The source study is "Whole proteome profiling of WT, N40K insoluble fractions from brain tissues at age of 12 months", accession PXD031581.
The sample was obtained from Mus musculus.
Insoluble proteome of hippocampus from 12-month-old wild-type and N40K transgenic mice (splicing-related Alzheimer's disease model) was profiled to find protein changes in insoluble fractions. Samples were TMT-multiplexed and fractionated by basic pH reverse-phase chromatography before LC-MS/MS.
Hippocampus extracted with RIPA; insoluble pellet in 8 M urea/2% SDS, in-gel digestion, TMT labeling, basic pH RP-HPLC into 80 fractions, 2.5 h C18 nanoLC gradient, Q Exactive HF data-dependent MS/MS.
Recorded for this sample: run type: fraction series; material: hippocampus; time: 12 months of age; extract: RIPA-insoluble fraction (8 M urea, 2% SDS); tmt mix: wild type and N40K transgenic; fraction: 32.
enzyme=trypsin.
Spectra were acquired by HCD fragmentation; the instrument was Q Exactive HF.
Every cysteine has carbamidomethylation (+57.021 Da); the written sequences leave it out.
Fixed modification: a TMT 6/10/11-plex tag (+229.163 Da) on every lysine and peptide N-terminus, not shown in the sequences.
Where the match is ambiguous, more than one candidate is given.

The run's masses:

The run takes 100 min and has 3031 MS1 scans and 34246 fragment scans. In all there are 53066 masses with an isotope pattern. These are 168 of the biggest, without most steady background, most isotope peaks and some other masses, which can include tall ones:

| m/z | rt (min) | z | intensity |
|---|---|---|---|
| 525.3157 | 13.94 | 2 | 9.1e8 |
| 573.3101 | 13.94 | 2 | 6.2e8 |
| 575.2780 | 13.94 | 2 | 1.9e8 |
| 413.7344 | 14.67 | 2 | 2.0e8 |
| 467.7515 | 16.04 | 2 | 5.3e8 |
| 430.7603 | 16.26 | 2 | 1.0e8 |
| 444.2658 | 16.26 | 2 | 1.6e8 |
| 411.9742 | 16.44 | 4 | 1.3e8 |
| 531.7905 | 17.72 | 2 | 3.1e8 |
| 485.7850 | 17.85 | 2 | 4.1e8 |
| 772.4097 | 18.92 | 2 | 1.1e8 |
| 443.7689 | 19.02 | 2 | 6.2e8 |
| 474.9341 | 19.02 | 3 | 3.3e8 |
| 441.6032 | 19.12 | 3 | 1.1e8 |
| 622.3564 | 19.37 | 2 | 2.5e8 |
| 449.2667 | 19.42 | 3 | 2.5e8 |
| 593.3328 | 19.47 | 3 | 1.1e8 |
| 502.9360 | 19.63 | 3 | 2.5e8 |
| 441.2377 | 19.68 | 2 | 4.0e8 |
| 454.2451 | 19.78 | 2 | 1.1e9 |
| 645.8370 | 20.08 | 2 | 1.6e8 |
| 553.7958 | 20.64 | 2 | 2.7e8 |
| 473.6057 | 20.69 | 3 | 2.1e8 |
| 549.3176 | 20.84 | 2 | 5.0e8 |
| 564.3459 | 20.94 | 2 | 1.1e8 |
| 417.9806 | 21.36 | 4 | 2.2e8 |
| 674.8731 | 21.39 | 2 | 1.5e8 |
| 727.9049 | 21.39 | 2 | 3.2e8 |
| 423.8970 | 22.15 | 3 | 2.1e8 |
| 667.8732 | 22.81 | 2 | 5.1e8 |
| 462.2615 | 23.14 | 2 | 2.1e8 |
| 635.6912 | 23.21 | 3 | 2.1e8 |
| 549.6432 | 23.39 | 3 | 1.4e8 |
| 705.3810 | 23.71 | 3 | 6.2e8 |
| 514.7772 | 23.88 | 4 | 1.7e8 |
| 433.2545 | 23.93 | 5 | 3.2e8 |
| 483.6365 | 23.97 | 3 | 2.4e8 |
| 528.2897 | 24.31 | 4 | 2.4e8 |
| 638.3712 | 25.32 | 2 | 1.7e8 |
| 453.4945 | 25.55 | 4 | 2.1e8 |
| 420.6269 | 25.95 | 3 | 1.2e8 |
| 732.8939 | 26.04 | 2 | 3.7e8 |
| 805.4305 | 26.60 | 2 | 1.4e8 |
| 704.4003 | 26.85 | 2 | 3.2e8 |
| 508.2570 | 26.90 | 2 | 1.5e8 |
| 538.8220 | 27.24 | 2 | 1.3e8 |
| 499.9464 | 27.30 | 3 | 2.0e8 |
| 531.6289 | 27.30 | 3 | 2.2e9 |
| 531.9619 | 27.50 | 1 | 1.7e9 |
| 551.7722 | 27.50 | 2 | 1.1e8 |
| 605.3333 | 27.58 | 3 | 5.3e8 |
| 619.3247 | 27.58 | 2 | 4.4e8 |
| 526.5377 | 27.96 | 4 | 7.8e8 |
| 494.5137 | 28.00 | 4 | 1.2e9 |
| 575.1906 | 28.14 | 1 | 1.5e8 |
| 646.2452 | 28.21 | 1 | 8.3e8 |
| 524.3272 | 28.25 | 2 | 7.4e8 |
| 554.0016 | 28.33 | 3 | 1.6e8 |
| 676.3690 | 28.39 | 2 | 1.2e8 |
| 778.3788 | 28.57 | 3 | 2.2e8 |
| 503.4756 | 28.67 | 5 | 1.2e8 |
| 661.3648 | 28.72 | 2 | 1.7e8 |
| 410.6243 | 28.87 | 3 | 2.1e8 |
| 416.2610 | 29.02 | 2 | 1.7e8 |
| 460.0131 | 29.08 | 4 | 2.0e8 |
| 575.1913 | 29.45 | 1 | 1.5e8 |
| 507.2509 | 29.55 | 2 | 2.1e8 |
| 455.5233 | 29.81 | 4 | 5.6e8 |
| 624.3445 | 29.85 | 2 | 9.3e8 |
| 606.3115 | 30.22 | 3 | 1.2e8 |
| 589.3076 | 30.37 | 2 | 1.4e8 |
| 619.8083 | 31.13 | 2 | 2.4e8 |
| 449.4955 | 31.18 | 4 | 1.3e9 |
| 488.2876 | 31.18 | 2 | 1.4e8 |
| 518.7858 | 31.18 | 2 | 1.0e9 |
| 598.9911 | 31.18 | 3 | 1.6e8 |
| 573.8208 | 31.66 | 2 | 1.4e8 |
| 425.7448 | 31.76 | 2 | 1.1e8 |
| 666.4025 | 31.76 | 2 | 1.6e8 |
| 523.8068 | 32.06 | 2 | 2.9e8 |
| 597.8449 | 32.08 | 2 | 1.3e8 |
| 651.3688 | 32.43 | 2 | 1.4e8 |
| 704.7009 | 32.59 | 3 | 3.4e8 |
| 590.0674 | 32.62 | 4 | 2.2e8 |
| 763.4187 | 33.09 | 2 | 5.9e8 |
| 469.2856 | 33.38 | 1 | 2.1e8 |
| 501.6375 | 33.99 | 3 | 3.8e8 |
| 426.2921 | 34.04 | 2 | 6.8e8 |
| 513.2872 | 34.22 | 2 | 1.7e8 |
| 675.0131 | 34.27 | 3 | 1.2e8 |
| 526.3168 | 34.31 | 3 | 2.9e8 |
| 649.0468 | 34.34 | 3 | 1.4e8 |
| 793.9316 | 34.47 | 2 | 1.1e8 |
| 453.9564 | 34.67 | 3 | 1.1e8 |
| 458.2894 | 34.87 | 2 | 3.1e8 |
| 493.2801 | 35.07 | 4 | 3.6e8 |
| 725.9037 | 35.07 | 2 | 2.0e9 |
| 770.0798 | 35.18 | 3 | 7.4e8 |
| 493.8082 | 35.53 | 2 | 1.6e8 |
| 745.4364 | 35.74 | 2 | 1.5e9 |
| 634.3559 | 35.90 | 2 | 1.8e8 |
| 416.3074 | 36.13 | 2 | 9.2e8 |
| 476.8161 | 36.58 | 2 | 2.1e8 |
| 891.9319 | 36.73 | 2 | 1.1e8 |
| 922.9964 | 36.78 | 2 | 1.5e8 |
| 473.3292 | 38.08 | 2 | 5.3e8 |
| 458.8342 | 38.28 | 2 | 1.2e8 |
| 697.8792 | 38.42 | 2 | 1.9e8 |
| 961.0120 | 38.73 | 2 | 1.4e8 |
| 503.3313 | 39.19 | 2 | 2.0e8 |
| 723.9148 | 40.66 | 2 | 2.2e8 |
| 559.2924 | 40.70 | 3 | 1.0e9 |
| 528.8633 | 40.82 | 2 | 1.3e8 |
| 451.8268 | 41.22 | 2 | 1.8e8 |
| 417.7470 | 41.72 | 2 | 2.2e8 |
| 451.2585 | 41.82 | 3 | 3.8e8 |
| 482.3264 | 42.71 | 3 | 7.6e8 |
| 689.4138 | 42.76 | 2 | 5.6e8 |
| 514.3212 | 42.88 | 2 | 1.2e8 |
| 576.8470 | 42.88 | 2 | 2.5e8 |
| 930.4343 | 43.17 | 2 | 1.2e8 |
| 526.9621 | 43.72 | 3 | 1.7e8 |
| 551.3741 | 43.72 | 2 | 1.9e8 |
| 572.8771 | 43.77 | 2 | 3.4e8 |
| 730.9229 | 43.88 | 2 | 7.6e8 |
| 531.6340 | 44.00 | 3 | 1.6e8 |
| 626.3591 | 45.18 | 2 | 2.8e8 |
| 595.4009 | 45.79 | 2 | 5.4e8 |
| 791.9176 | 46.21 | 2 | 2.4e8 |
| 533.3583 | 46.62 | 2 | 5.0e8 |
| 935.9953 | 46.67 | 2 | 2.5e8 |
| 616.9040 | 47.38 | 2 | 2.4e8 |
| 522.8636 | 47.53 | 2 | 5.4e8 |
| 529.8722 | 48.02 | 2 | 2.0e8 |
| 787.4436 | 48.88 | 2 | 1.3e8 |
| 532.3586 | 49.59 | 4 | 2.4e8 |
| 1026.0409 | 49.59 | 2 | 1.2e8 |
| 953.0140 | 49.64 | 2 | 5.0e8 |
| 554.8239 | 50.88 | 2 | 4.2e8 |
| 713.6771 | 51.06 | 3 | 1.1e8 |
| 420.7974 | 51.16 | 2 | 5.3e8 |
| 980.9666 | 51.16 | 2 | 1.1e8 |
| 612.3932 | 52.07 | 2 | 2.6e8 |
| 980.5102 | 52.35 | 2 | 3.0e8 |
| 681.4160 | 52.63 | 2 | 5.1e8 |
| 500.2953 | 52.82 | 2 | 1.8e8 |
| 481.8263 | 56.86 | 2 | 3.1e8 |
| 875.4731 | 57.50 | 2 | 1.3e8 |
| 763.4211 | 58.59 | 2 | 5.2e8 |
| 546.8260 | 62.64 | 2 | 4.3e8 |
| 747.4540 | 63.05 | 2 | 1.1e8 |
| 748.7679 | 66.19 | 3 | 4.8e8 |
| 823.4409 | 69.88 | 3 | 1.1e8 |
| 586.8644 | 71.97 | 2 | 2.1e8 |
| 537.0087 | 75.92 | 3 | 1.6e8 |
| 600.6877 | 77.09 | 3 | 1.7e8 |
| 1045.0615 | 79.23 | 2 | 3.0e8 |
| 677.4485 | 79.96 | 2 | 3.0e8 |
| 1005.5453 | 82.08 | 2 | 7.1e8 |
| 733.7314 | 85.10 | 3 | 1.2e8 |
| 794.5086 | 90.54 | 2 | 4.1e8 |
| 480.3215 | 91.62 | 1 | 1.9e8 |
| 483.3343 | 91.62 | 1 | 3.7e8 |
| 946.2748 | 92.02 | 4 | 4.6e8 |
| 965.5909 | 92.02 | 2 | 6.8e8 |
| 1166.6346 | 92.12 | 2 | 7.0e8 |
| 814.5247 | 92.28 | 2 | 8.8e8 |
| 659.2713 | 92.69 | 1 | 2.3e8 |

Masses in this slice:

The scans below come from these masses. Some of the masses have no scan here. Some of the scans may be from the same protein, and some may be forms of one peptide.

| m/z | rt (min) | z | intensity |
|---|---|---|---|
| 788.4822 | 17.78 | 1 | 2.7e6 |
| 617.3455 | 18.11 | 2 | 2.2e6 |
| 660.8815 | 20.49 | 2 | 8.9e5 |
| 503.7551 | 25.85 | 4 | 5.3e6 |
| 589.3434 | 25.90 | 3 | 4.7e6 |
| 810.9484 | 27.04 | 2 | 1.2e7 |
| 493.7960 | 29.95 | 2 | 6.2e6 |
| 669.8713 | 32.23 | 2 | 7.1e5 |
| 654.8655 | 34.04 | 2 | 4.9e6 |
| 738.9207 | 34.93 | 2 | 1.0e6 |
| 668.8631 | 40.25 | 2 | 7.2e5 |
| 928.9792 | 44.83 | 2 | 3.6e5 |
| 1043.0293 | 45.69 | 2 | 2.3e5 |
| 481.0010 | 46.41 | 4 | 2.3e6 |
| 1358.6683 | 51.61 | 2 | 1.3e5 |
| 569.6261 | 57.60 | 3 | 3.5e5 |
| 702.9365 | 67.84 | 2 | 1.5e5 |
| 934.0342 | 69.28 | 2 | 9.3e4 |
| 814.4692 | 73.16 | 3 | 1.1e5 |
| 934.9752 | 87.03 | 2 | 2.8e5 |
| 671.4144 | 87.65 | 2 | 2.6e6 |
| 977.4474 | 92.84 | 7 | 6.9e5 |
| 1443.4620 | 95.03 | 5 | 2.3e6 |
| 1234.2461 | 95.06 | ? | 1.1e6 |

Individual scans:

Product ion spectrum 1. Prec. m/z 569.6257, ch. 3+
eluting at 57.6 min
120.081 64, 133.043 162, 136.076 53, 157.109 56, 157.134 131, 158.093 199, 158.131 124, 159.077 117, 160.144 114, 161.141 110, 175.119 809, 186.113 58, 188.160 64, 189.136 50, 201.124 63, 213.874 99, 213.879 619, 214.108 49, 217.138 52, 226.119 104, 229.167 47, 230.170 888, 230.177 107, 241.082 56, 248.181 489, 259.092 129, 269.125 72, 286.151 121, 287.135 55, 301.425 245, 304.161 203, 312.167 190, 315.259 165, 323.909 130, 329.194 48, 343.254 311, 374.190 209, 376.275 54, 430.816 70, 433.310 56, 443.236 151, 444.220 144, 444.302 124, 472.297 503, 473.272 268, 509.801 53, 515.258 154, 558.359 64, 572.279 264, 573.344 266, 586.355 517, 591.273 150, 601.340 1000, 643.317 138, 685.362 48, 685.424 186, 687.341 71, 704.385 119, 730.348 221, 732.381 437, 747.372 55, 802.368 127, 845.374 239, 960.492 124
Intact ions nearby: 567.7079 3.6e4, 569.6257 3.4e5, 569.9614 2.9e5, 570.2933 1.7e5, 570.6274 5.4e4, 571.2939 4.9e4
Leading candidate: IEEMLDSAERER
Estimated probability: 99%
Ion assignments: 175.119 y1 +R | 304.161 y2 +E | 747.372 y6 | 374.190 y6(2+) | 343.254 b1 +I | 472.297 b2 +E | 601.340 b3 +E | 732.381 b4 +M | 960.492 b6 +LD | 157.109 y1-18 | 158.093 y1-17 | 286.151 y2-18 | 287.135 y2-17 | 443.236 y3-17 | 572.279 y4-17 | 643.317 y5-17 | 730.348 y6-17 | 845.374 y7-17 | 315.259 a1 | 444.302 a2 | 573.344 a3 | 704.385 a4 | 159.077 int(SA) | 241.082 int(EE-18) | 259.092 int(EE) | 444.220 int(SAER) | 230.170 intact tag

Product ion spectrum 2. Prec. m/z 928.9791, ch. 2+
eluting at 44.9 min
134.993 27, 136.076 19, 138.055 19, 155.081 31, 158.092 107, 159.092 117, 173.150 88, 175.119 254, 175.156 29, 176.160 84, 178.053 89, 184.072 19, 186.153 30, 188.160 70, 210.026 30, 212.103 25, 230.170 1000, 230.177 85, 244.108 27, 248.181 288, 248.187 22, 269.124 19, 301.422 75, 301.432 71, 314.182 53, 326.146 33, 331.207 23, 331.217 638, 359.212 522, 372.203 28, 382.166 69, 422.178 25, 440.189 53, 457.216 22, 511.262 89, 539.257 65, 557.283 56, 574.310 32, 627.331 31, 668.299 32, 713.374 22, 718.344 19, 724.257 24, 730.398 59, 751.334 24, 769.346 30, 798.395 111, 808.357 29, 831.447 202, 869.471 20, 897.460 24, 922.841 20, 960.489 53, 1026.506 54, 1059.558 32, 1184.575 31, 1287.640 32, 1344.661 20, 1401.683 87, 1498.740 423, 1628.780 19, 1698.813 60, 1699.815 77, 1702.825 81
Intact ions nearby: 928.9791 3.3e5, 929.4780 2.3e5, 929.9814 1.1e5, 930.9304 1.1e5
Leading candidate: EPGGGGGGVETGVGWGVR
Estimated probability: 99%
Ion assignments: 175.119 y1 +R | 331.207 y3 +GV | 574.310 y5 +GW | 730.398 y7 +GV | 831.447 y8 +T | 960.489 y9 +E | 1059.558 y10 +V | 1287.640 y14 | 1344.661 y15 +G | 1401.683 y16 +G | 1498.740 y17 +P | 359.212 b1 +E | 627.331 b5 | 798.395 b8 +GGG | 897.460 b9 +V | 1026.506 b10 +E | 1184.575 b12 +TG | 158.092 y1-17 | 314.182 y3-17 | 557.283 y5-17 | 713.374 y7-17 | 331.217 a1 | 869.471 a9 | 155.081 int(PG) | 212.103 int(PGG) | 244.108 int(GW) | 269.124 int(PGGG) | 326.146 int(PGGGG) | 159.092 imm. W | 230.170 intact tag

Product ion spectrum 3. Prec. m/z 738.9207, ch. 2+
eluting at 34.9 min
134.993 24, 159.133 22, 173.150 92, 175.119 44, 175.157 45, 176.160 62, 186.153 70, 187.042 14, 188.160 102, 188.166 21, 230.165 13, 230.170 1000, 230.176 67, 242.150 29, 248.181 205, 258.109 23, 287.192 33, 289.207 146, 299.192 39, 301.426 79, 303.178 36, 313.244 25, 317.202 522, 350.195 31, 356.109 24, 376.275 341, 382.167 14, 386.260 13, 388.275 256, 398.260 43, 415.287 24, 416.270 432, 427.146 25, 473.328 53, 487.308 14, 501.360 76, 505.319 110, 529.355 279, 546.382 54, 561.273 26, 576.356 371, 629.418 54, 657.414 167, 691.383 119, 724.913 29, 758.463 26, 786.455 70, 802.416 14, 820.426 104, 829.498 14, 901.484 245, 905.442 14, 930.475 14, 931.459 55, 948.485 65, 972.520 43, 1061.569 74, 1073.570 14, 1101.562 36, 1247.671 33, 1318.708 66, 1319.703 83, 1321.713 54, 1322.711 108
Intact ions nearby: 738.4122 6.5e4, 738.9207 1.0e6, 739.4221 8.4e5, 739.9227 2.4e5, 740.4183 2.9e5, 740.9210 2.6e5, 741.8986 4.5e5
Leading candidate: SVLQEDAEK
Estimated probability: 99%
Ion assignments: 376.275 y1 +K | 505.319 y2 +E | 576.356 y3 +A | 691.383 y4 +D | 820.426 y5 +E | 948.485 y6 +Q | 1061.569 y7 +L | 317.202 b1 +S | 416.270 b2 +V | 529.355 b3 +L | 657.414 b4 +Q | 786.455 b5 +E | 901.484 b6 +D | 972.520 b7 +A | 1101.562 b8 +E | 487.308 y2-18 | 802.416 y5-18 | 930.475 y6-18 | 931.459 y6-17 | 398.260 b2-18 | 289.207 a1 | 388.275 a2 | 501.360 a3 | 629.418 a4 | 758.463 a5 | 1073.570 a8 | 242.150 int(LQ) | 258.109 int(QE) | 230.170 intact tag

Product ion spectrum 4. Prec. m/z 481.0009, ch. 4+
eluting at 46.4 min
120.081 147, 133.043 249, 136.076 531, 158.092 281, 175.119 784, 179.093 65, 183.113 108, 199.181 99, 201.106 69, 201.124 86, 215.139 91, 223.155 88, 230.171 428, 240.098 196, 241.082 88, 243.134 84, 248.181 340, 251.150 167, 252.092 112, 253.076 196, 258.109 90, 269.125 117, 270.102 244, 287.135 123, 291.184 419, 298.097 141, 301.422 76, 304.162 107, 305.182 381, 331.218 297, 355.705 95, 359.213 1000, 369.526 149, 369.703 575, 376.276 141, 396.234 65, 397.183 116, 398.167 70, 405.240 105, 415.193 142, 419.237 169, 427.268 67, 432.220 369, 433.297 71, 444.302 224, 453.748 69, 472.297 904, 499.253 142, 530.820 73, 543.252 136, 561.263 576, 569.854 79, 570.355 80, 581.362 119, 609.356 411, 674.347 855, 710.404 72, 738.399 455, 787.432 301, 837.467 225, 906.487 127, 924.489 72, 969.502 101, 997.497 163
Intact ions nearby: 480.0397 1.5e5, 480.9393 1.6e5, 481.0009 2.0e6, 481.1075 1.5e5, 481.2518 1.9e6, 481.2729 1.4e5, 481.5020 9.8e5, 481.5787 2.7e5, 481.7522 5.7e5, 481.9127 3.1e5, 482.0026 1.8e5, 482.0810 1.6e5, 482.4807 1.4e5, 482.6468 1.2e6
Leading candidate: ELHEVCHLLEQER
Estimated probability: 99%
Ion assignments: 175.119 y1 +R | 304.162 y2 +E | 432.220 y3 +Q | 561.263 y4 +E | 674.347 y5 +L | 787.432 y6 +L | 924.489 y7 +H | 359.213 b1 +E | 472.297 b2 +L | 609.356 b3 +H | 305.182 b3(2+) | 738.399 b4 +E | 369.703 b4(2+) | 837.467 b5 +V | 419.237 b5(2+) | 997.497 b6 +C | 499.253 b6(2+) | 158.092 y1-17 | 287.135 y2-17 | 415.193 y3-17 | 543.252 y4-18 | 906.487 y7-18 | 453.748 y7-18(2+) | 331.218 a1 | 444.302 a2 | 581.362 a3 | 710.404 a4 | 969.502 a6 | 215.139 int(LE-28) | 223.155 int(LH-28) | 240.098 int(EQ-18) | 243.134 int(LE) | 251.150 int(LH) | 258.109 int(EQ) | 270.102 int(CH-28) | 298.097 int(CH) | 133.043 imm. C(cam) | 230.171 intact tag

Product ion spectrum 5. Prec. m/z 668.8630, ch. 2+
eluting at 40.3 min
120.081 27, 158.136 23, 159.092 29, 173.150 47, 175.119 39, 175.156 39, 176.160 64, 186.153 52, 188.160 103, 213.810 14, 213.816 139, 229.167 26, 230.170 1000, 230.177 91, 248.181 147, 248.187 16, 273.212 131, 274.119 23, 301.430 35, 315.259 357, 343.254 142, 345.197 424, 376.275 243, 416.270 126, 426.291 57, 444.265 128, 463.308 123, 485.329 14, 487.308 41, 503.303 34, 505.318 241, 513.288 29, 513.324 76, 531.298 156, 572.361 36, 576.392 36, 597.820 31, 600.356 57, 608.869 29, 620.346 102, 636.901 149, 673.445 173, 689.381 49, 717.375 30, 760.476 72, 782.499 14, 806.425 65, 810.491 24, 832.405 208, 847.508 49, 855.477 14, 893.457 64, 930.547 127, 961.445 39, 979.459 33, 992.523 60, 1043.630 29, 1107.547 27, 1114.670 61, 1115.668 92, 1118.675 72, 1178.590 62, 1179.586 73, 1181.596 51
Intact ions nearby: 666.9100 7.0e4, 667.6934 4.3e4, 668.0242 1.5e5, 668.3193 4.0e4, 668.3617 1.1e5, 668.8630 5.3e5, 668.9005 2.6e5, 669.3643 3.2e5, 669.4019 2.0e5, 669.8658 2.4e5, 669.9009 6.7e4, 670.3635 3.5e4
Leading candidate: DVSWDEK
Estimated probability: 99%
Ion assignments: 376.275 y1 +K | 505.318 y2 +E | 620.346 y3 +D | 806.425 y4 +W | 893.457 y5 +S | 992.523 y6 +V | 345.197 b1 +D | 444.265 b2 +V | 531.298 b3 +S | 717.375 b4 +W | 832.405 b5 +D | 961.445 b6 +E | 487.308 y2-18 | 513.288 b3-18 | 416.270 a2 | 503.303 a3 | 689.381 a4 | 159.092 imm. W | 230.170 intact tag
Looks chimeric with: IM[Oxidation]SSPLSK, charge 2, m/z 668.90; its peaks: 463.308 y2 | 576.392 y3 | 673.445 y4 | 760.476 y5 | 847.508 y6

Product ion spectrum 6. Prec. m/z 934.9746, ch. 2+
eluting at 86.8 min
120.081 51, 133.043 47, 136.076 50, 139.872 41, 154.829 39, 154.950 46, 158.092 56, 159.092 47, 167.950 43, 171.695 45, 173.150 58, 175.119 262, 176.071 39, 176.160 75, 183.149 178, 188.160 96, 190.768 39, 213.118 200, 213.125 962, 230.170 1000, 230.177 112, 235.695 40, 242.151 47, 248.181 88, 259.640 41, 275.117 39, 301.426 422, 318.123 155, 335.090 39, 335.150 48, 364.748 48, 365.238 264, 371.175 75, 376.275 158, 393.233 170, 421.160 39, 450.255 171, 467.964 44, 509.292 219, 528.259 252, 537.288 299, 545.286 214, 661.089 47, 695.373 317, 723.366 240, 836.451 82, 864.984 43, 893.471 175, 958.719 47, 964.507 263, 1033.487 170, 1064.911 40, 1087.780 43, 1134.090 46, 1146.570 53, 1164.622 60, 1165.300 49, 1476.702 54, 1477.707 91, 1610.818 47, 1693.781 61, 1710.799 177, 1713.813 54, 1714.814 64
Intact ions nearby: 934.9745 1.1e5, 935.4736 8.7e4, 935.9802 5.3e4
Leading candidate: YGSWLGAISCPICR
Estimated probability: 99%
Ion assignments: 175.119 y1 +R | 335.150 y2 +C | 545.286 y4 +PI | 1033.487 y9 | 1146.570 y10 +L | 1476.702 y13 +GSW | 393.233 b1 +Y | 450.255 b2 +G | 537.288 b3 +S | 723.366 b4 +W | 836.451 b5 +L | 893.471 b6 +G | 964.507 b7 +A | 1164.622 b9 +IS | 158.092 y1-17 | 318.123 y2-17 | 528.259 y4-17 | 365.238 a1 | 509.292 a3 | 695.373 a4 | 242.151 int(LGA) | 371.175 int(CPI) | 133.043 imm. C(cam) | 136.076 imm. Y | 159.092 imm. W | 230.170 intact tag | 1477.707 y13 13C

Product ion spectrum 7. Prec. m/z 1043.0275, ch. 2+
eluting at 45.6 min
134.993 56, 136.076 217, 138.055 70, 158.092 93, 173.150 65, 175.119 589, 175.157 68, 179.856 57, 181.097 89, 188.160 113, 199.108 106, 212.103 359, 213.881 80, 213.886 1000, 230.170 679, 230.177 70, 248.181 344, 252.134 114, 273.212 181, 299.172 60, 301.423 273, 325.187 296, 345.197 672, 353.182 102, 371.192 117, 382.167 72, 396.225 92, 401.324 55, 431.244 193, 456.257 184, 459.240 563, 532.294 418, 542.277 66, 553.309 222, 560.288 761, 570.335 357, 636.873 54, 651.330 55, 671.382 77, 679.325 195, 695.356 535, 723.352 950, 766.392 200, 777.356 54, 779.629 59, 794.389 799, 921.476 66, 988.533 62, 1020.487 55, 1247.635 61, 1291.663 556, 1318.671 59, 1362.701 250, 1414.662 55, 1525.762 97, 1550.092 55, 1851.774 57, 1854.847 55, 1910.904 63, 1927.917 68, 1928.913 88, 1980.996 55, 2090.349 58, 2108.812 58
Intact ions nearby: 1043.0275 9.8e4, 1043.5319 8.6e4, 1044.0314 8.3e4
Leading candidate: N[Deamidated]NTYAPTATSYTPNLAR
Estimated probability: 98%
Ion assignments: 175.119 y1 +R | 570.335 y5 | 671.382 y6 +T | 921.476 y8 +SY | 1291.663 y12 | 1362.701 y13 +A | 1525.762 y14 +Y | 345.197 b1 +N[Deamidated] | 459.240 b2 +N | 560.288 b3 +T | 723.352 b4 +Y | 794.389 b5 +A | 1414.662 b11 | 158.092 y1-17 | 456.257 y4-17 | 553.309 y5-17 | 542.277 b3-18 | 777.356 b5-17 | 431.244 a2 | 532.294 a3 | 695.356 a4 | 766.392 a5 | 181.097 int(PT-18) | 199.108 int(PT) | 212.103 int(PN) | 299.172 int(NLA) | 325.187 int(PNL) | 371.192 int(PTAT) | 396.225 int(PNLA) | 136.076 imm. Y | 230.170 intact tag

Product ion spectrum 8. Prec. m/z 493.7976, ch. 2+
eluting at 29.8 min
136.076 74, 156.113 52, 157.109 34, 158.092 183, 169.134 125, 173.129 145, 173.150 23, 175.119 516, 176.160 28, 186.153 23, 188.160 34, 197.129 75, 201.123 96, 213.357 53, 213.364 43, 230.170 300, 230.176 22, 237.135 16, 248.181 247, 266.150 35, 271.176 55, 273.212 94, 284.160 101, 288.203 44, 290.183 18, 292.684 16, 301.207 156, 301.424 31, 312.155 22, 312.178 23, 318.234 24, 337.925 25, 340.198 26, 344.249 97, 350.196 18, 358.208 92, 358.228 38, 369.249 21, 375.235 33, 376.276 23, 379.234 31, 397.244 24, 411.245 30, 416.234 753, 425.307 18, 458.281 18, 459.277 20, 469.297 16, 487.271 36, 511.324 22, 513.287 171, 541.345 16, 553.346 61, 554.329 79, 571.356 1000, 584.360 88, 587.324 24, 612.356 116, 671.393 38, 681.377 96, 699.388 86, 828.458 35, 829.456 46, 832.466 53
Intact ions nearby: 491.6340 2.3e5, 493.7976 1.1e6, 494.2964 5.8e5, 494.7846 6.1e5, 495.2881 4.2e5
Leading candidate: ADPVSLR
Estimated probability: 99%
Ion assignments: 175.119 y1 +R | 288.203 y2 +L | 375.235 y3 +S | 571.356 y5 +PV | 301.207 b1 +A | 416.234 b2 +D | 513.287 b3 +P | 612.356 b4 +V | 699.388 b5 +S | 157.109 y1-18 | 158.092 y1-17 | 271.176 y2-17 | 358.208 y3-17 | 553.346 y5-18 | 554.329 y5-17 | 681.377 b5-18 | 273.212 a1 | 584.360 a4 | 671.393 a5 | 169.134 int(PV-28) | 173.129 int(SL-28) | 197.129 int(PV) | 201.123 int(SL) | 266.150 int(PVS-18) | 284.160 int(PVS) | 312.155 int(DPV) | 397.244 int(PVSL) | 230.170 intact tag

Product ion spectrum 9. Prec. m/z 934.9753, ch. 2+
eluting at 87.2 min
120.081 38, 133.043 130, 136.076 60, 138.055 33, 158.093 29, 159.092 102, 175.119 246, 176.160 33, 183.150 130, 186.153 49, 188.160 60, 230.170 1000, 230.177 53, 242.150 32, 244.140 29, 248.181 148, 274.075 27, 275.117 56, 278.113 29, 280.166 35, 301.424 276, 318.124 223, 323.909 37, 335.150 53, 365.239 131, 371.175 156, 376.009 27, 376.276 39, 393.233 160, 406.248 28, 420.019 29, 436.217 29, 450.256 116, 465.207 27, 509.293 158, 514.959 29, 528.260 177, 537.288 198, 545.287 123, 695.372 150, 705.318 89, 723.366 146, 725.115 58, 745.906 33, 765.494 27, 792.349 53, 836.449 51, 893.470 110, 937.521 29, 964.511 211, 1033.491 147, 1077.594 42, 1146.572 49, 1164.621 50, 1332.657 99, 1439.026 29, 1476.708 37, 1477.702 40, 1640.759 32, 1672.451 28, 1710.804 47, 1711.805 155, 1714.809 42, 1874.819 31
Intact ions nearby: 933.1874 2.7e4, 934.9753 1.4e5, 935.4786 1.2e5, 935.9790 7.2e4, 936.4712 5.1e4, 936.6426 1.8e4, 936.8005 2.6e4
Same precursor as scan 6 and at about the same time. Shared peaks include that scan's b7, b9, y1, y2, y4, y9, y10 and y13.
Leading candidate: YGSWLGAISCPICR
Estimated probability: 99%
Ion assignments: 175.119 y1 +R | 335.150 y2 +C | 545.287 y4 +PI | 705.318 y5 +C | 792.349 y6 +S | 1033.491 y9 +GAI | 1146.572 y10 +L | 1332.657 y11 +W | 1476.708 y13 +GS | 393.233 b1 +Y | 450.256 b2 +G | 537.288 b3 +S | 723.366 b4 +W | 836.449 b5 +L | 893.470 b6 +G | 964.511 b7 +A | 1077.594 b8 +I | 1164.621 b9 +S | 158.093 y1-17 | 318.124 y2-17 | 528.260 y4-17 | 365.239 a1 | 509.293 a3 | 695.372 a4 | 242.150 int(LGA) | 371.175 int(CPI) | 133.043 imm. C(cam) | 136.076 imm. Y | 159.092 imm. W | 230.170 intact tag | 1477.702 y13 13C

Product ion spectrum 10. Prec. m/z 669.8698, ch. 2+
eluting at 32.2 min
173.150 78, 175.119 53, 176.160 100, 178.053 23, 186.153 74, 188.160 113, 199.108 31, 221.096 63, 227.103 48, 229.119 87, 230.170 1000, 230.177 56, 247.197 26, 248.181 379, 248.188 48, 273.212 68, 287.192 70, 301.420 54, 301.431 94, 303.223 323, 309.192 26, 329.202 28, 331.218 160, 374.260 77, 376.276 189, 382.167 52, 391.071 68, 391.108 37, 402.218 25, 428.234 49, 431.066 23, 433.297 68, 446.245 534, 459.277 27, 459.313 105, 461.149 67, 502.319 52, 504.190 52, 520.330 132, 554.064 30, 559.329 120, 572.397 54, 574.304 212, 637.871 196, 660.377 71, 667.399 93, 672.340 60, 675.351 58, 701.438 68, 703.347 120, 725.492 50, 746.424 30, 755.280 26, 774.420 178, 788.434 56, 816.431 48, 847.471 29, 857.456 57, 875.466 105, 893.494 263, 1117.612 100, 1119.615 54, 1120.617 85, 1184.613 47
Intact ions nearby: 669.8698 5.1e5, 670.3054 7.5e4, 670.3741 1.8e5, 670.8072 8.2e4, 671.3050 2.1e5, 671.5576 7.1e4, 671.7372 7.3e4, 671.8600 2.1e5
Leading candidate: TDPEFSGK
Estimated probability: 99%
Ion assignments: 376.276 y1 +K | 433.297 y2 +G | 520.330 y3 +S | 667.399 y4 +F | 893.494 y6 +PE | 331.218 b1 +T | 446.245 b2 +D | 672.340 b4 +PE | 502.319 y3-18 | 428.234 b2-18 | 303.223 a1 | 230.170 intact tag

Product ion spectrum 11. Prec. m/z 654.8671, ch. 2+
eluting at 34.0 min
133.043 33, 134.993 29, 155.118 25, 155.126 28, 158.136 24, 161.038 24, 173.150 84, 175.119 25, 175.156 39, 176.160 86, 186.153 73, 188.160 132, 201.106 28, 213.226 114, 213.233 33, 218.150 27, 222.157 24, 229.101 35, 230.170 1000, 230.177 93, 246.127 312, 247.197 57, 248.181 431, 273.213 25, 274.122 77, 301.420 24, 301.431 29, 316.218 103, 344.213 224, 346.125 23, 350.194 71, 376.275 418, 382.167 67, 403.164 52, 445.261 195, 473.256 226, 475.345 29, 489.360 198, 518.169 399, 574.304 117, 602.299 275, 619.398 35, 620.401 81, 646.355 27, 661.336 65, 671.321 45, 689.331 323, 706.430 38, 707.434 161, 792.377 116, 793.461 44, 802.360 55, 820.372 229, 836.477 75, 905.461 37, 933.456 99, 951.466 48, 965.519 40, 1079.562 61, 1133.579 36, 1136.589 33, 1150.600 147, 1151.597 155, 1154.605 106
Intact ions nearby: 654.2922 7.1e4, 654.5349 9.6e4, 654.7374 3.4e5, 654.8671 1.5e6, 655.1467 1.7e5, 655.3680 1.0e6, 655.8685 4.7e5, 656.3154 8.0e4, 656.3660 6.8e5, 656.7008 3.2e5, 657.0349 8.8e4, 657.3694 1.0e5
Leading candidate: NEESMLK
Estimated probability: 99%
Ion assignments: 376.275 y1 +K | 489.360 y2 +L | 620.401 y3 +M | 707.434 y4 +S | 836.477 y5 +E | 965.519 y6 +E | 344.213 b1 +N | 473.256 b2 +E | 602.299 b3 +E | 689.331 b4 +S | 820.372 b5 +M | 933.456 b6 +L | 671.321 b4-18 | 802.360 b5-18 | 316.218 a1 | 445.261 a2 | 574.304 a3 | 661.336 a4 | 792.377 a5 | 905.461 a6 | 646.355 p-17(2+) | 346.125 int(EES) | 230.170 intact tag

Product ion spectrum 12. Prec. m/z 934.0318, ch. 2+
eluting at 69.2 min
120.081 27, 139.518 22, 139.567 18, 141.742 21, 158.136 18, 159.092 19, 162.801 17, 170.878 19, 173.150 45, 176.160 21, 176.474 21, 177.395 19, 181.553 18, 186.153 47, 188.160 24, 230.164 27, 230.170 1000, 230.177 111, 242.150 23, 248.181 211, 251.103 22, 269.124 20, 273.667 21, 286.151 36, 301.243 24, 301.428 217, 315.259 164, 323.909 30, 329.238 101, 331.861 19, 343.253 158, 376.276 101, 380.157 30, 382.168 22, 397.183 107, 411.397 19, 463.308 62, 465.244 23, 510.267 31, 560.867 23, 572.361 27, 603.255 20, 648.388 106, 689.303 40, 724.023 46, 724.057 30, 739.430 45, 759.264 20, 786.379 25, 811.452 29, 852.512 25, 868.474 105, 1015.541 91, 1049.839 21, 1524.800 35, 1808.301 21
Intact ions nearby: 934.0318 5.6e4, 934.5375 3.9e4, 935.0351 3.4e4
Leading candidate: LPGNQIFGYGQSK
Estimated probability: 99%
Ion assignments: 376.276 y1 +K | 463.308 y2 +S | 648.388 y4 +GQ | 811.452 y5 +Y | 868.474 y6 +G | 1015.541 y7 +F | 1524.800 y12 | 343.253 b1 +L | 739.430 b5 | 852.512 b6 +I | 315.259 a1 | 269.124 int(PGN) | 397.183 int(PGNQ) | 510.267 int(PGNQI) | 120.081 imm. F | 230.170 intact tag

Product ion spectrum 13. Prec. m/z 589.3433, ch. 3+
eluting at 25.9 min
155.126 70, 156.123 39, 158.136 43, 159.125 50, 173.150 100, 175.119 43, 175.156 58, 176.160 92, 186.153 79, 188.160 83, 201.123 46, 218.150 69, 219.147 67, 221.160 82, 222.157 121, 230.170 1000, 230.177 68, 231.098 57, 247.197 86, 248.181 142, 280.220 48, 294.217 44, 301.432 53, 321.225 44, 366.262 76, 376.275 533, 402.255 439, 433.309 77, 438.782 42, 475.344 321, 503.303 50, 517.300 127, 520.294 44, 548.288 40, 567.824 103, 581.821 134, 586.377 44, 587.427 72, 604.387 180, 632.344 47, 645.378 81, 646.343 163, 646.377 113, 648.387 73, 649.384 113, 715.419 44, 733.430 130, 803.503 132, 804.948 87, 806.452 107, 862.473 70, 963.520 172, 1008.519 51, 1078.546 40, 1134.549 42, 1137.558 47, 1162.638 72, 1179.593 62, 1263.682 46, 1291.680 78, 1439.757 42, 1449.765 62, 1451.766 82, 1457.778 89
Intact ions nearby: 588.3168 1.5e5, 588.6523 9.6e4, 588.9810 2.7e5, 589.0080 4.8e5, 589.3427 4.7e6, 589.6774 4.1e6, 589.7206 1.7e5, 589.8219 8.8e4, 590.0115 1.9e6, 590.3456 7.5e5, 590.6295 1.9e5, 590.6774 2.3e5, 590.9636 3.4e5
Leading candidate: KTDTEEEVK
Estimated probability: 99%
Ion assignments: 376.275 y1 +K | 475.344 y2 +V | 604.387 y3 +E | 733.430 y4 +E | 862.473 y5 +E | 963.520 y6 +T | 1078.546 y7 +D | 1179.593 y8 +T | 587.427 b1 +K | 294.217 b1(2+) | 803.503 b3 +TD | 402.255 b3(2+) | 517.300 b5(2+) +TE | 1162.638 b6 +E | 581.821 b6(2+) | 1291.680 b7 +E | 646.343 b7(2+) | 586.377 y3-18 | 715.419 y4-18 | 1263.682 a7 | 231.098 int(TE) | 230.170 intact tag

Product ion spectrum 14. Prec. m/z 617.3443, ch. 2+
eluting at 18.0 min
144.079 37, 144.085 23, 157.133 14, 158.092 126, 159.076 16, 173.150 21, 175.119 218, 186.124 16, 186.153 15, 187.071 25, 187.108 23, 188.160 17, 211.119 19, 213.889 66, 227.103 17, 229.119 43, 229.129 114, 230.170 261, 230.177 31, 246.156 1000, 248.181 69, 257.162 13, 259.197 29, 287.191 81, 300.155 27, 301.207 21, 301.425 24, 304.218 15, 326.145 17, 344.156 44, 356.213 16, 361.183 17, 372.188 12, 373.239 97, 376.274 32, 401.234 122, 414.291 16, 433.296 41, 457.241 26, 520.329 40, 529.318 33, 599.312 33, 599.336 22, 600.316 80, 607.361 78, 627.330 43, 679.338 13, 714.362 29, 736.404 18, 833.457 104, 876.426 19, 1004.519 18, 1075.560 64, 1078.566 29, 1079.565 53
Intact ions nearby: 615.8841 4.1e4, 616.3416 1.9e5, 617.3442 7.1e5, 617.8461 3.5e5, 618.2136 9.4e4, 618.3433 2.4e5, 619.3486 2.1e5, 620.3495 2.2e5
Leading candidate: GNPESSGK
Estimated probability: 99%
Ion assignments: 376.274 y1 +K | 433.296 y2 +G | 520.329 y3 +S | 607.361 y4 +S | 736.404 y5 +E | 833.457 y6 +P | 287.191 b1 +G | 401.234 b2 +N | 627.330 b4 +PE | 714.362 b5 +S | 259.197 a1 | 373.239 a2 | 599.336 a4 | 230.170 intact tag

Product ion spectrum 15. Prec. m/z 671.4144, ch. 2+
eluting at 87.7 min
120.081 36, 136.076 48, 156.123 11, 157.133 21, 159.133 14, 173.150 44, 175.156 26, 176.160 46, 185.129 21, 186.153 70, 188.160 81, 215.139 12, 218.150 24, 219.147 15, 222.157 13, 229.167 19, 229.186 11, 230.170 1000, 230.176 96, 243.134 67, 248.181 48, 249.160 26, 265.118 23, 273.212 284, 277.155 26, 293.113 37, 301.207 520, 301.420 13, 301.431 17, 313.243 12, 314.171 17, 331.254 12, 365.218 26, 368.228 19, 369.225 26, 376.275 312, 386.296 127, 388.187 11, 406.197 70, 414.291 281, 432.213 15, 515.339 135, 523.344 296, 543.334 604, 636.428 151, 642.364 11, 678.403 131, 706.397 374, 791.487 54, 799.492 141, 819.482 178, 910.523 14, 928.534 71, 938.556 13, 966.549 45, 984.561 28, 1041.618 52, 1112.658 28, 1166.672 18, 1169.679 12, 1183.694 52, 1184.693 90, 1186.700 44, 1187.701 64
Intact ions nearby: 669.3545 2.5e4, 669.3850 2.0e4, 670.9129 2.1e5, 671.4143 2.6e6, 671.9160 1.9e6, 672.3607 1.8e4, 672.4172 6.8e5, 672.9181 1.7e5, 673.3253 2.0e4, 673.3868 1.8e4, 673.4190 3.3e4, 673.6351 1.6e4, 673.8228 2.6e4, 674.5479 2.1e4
Leading candidate: ALEYIFK
Estimated probability: 50%
Alternative assignments: ALEYLFK (50%)
Ion assignments (best match): 376.275 y1 +K | 523.344 y2 +F | 636.428 y3 +I | 799.492 y4 +Y | 928.534 y5 +E | 1041.618 y6 +L | 301.207 b1 +A | 414.291 b2 +L | 543.334 b3 +E | 706.397 b4 +Y | 819.482 b5 +I | 966.549 b6 +F | 910.523 y5-18 | 273.212 a1 | 386.296 a2 | 515.339 a3 | 678.403 a4 | 791.487 a5 | 938.556 a6 | 215.139 int(LE-28) | 243.134 int(LE) | 249.160 int(YI-28) | 265.118 int(EY-28) | 277.155 int(YI) | 293.113 int(EY) | 388.187 int(LEY-18) | 406.197 int(LEY) | 120.081 imm. F | 136.076 imm. Y | 230.170 intact tag

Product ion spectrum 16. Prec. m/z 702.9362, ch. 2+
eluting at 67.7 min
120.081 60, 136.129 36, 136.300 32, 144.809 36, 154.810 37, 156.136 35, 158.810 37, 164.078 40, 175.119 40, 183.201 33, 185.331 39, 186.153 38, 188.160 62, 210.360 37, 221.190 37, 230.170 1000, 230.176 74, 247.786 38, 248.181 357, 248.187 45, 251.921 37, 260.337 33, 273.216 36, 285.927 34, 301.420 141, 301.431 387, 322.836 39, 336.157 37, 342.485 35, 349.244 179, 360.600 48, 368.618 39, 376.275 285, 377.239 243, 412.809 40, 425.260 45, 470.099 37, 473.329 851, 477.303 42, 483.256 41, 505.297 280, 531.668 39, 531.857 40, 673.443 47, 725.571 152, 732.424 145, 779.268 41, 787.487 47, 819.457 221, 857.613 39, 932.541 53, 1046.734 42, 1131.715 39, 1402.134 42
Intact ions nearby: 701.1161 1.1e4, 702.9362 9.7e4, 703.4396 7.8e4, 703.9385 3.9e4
Leading candidate: FQLNSLPK
Estimated probability: 99%
Ion assignments: 376.275 y1 +K | 473.329 y2 +P | 673.443 y4 +SL | 787.487 y5 +N | 377.239 b1 +F | 505.297 b2 +Q | 732.424 b4 +LN | 819.457 b5 +S | 932.541 b6 +L | 349.244 a1 | 477.303 a2 | 120.081 imm. F | 230.170 intact tag

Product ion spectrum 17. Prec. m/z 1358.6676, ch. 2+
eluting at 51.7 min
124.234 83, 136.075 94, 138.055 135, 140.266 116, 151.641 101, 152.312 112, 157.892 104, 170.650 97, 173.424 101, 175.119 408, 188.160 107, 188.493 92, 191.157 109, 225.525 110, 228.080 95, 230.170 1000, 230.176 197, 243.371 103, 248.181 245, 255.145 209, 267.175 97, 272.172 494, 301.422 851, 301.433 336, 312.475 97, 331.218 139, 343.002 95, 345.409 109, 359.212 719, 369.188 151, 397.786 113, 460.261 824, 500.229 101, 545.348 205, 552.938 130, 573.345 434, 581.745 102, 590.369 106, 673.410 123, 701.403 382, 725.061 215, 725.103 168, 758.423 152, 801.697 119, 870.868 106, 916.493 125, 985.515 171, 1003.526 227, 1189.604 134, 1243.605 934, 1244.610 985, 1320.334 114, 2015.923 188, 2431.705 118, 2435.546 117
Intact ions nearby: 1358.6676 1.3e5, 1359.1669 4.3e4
Leading candidate: ETIQGTGSWGPEPPGPGTTYSNPR at M+1
Estimated probability: 85%
Ion assignments: 175.119 y1 +R | 272.172 y2 +P | 1243.605 y12 | 359.212 b1 +E | 460.261 b2 +T | 573.345 b3 +I | 701.403 b4 +Q | 758.423 b5 +G | 916.493 b7 +TG | 1003.526 b8 +S | 1189.604 b9 +W | 255.145 y2-17 | 369.188 y3-17 | 985.515 b8-18 | 331.218 a1 | 545.348 a3 | 673.410 a4 | 136.075 imm. Y | 230.170 intact tag | 1244.610 y12 13C

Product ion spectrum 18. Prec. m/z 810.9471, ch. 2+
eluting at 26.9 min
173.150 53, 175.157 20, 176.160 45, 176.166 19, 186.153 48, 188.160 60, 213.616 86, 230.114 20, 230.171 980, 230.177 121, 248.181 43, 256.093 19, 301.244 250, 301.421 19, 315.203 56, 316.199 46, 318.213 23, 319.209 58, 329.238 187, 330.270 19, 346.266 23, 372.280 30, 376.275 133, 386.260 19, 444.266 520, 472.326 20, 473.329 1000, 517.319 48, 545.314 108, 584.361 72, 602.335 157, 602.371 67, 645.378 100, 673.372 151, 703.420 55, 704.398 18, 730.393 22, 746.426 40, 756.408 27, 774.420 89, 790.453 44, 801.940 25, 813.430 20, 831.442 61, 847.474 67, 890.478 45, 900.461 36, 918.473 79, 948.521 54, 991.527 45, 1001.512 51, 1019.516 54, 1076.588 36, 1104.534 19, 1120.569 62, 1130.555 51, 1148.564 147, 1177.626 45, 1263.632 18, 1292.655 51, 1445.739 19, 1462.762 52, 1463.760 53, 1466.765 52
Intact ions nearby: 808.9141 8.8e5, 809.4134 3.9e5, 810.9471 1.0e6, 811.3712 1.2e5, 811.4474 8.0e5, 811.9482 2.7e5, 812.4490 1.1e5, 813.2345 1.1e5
Leading candidate: VDTGATGSTEPK
Estimated probability: 99%
Ion assignments: 376.275 y1 +K | 473.329 y2 +P | 602.371 y3 +E | 703.420 y4 +T | 790.453 y5 +S | 847.474 y6 +G | 948.521 y7 +T | 1076.588 y9 +GA | 1177.626 y10 +T | 1292.655 y11 +D | 329.238 b1 +V | 444.266 b2 +D | 545.314 b3 +T | 602.335 b4 +G | 673.372 b5 +A | 774.420 b6 +T | 831.442 b7 +G | 918.473 b8 +S | 1019.516 b9 +T | 1148.564 b10 +E | 584.361 y3-18 | 756.408 b6-18 | 813.430 b7-18 | 900.461 b8-18 | 1001.512 b9-18 | 1130.555 b10-18 | 301.244 a1 | 517.319 a3 | 645.378 a5 | 746.426 a6 | 890.478 a8 | 991.527 a9 | 1120.569 a10 | 801.940 p-18(2+) | 230.114 int(TGA) | 230.171 intact tag

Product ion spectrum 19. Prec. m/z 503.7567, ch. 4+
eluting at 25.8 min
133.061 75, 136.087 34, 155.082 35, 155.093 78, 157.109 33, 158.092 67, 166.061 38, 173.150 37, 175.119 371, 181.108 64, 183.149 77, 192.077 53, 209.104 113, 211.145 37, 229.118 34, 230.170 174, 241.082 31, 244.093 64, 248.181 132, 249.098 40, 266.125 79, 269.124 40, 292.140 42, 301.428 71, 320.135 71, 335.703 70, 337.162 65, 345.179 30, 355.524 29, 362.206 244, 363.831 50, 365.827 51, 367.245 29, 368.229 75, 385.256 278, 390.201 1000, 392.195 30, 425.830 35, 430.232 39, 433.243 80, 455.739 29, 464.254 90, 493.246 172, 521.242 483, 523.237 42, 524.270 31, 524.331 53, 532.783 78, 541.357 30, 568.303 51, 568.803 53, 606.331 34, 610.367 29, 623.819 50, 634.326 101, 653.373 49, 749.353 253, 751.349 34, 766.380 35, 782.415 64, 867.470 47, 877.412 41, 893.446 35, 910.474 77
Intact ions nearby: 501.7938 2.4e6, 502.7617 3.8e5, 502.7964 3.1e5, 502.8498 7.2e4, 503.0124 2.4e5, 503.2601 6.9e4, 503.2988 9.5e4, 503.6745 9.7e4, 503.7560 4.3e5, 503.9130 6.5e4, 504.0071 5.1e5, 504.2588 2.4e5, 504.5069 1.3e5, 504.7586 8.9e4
Leading candidate: CMIDQAHQEERPIR
Estimated probability: 99%
Ion assignments: 175.119 y1 +R | 385.256 y3 +PI | 541.357 y4 +R | 335.703 y5(2+) +E | 464.254 y7(2+) +QE | 532.783 y8(2+) +H | 355.524 y8(3+) | 568.303 y9(2+) +A | 390.201 b1 +C | 521.242 b2 +M | 634.326 b3 +I | 749.353 b4 +D | 877.412 b5 +Q | 157.109 y1-18 | 158.092 y1-17 | 367.245 y3-18 | 368.229 y3-17 | 524.331 y4-17 | 653.373 y5-17 | 782.415 y6-17 | 910.474 y7-17 | 455.739 y7-17(2+) | 524.270 y8-17(2+) | 623.819 y10-17(2+) | 362.206 a1 | 493.246 a2 | 606.331 a3 | 181.108 int(AH-28) | 183.149 int(PI-28) | 209.104 int(AH) | 211.145 int(PI) | 229.118 int(ID) | 244.093 int(DQ) | 266.125 int(HQ) | 337.162 int(QAH) | 230.170 intact tag | 568.803 y9(2+) 13C

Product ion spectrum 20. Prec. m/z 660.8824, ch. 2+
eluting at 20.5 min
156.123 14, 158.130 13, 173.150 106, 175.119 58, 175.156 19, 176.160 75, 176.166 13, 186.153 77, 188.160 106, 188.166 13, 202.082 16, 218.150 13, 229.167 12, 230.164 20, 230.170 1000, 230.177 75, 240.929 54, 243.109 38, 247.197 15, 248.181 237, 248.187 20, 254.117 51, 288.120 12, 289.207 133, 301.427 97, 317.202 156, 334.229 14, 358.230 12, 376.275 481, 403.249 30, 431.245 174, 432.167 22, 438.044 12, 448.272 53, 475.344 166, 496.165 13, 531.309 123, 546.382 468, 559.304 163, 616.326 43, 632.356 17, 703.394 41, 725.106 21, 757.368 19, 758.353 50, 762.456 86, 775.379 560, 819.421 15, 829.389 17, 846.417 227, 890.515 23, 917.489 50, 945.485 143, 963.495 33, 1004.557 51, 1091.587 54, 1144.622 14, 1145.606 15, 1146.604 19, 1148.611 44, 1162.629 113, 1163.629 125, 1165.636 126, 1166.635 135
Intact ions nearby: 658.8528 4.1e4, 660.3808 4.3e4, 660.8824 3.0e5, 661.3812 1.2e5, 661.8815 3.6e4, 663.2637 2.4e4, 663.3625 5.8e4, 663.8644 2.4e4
Leading candidate: SNQTDAVK
Estimated probability: 99%
Ion assignments: 376.275 y1 +K | 475.344 y2 +V | 546.382 y3 +A | 762.456 y5 +TD | 890.515 y6 +Q | 1004.557 y7 +N | 317.202 b1 +S | 431.245 b2 +N | 559.304 b3 +Q | 775.379 b5 +TD | 846.417 b6 +A | 945.485 b7 +V | 757.368 b5-18 | 758.353 b5-17 | 829.389 b6-17 | 289.207 a1 | 403.249 a2 | 531.309 a3 | 917.489 a7 | 243.109 int(NQ) | 288.120 int(TDA) | 230.170 intact tag

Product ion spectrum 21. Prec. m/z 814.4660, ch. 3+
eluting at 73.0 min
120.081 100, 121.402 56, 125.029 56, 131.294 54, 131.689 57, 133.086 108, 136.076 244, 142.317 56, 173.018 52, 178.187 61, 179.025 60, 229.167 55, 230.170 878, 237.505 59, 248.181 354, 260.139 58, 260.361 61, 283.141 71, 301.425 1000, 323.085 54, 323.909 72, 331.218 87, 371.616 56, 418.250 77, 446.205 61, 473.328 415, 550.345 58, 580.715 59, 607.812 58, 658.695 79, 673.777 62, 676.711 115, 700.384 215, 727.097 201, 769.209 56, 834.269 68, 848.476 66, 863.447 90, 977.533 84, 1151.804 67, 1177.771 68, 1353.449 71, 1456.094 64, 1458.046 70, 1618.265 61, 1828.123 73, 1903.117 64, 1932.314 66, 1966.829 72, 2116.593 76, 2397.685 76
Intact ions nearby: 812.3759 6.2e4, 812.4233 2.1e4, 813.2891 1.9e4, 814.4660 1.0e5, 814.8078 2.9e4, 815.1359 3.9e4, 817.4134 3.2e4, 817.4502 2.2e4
Leading candidate: TSPGQYIQCFTVKPK
Estimated probability: 90%
Ion assignments: 473.328 y2 +PK | 1177.771 y6 | 331.218 b1 +T | 418.250 b2 +S | 700.384 b5 +PGQ | 863.447 b6 +Y | 283.141 int(PGQ) | 446.205 int(PGQY) | 120.081 imm. F | 136.076 imm. Y | 230.170 intact tag

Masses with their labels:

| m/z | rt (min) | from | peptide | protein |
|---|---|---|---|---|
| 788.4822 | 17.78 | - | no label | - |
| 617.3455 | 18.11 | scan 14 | GNPESSGK | Gprin1 |
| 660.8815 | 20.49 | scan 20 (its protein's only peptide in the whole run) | SNQTDAVK | Tubgcp4 (rests on one peptide) |
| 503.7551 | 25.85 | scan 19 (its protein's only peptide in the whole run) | CMIDQAHQEERPIR | Eif3k (rests on one peptide) |
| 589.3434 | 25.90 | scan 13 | KTDTEEEVK | Rabep1 |
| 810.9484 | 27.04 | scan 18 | VDTGATGSTEPK | Gprin1 |
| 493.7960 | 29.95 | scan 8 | ADPVSLR | Gprin1 |
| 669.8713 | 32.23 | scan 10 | TDPEFSGK | Gprin1 |
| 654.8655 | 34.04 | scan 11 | NEESMLK | Gprin1 |
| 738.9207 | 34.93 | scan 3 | SVLQEDAEK | Rabep1 |
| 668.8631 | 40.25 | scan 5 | DVSWDEK | Gprin1 |
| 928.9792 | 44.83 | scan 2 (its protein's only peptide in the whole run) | EPGGGGGGVETGVGWGVR | Dlg3 (rests on one peptide) |
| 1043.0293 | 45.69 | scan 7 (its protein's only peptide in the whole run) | N[Deamidated]NTYAPTATSYTPNLAR | Gabra1 (rests on one peptide) |
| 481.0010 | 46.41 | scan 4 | ELHEVCHLLEQER | Rabep1 |
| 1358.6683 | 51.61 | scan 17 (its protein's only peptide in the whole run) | ETIQGTGSWGPEPPGPGTTYSNPR at M+1 | Senp3 (rests on one peptide) |
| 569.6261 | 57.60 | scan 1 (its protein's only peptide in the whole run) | IEEMLDSAERER | Mre11 (rests on one peptide) |
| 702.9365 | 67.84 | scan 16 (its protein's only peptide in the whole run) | FQLNSLPK | Plekhj1 (rests on one peptide) |
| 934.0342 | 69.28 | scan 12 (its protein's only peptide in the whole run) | LPGNQIFGYGQSK | Rbm6 (rests on one peptide) |
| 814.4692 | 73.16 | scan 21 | TSPGQYIQCFTVKPK | Dock1 |
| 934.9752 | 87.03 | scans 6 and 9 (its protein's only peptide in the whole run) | YGSWLGAISCPICR | Rnf170 (rests on one peptide) |
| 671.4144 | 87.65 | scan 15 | ALEYIFK (I or L uncertain) | Dock1 (or a close relative) |
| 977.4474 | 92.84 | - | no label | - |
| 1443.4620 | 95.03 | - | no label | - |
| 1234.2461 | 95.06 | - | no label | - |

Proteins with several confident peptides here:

- Scans 3, 4 and 13: 3 peptides of Rab GTPase-binding effector protein 1 (Rabep1, O35551). These scans cover residues 246-254, 258-270 and 337-345 of its 862 residues.
- Scans 5, 8, 10, 11, 14 and 18: 6 peptides of G protein-regulated inducer of neurite outgrowth 1 (Gprin1, Q3UNH4). These scans cover residues 129-135, 247-254, 357-363, 420-427, 551-562 and 834-840 of its 932 residues.
- Scans 15 and 21: 2 peptides of Dedicator of cytokinesis protein 1 (Dock1, Q8BUR4). These scans cover residues 741-747 and 1396-1410 of its 1865 residues. 1 of the peptides could also come from a close relative.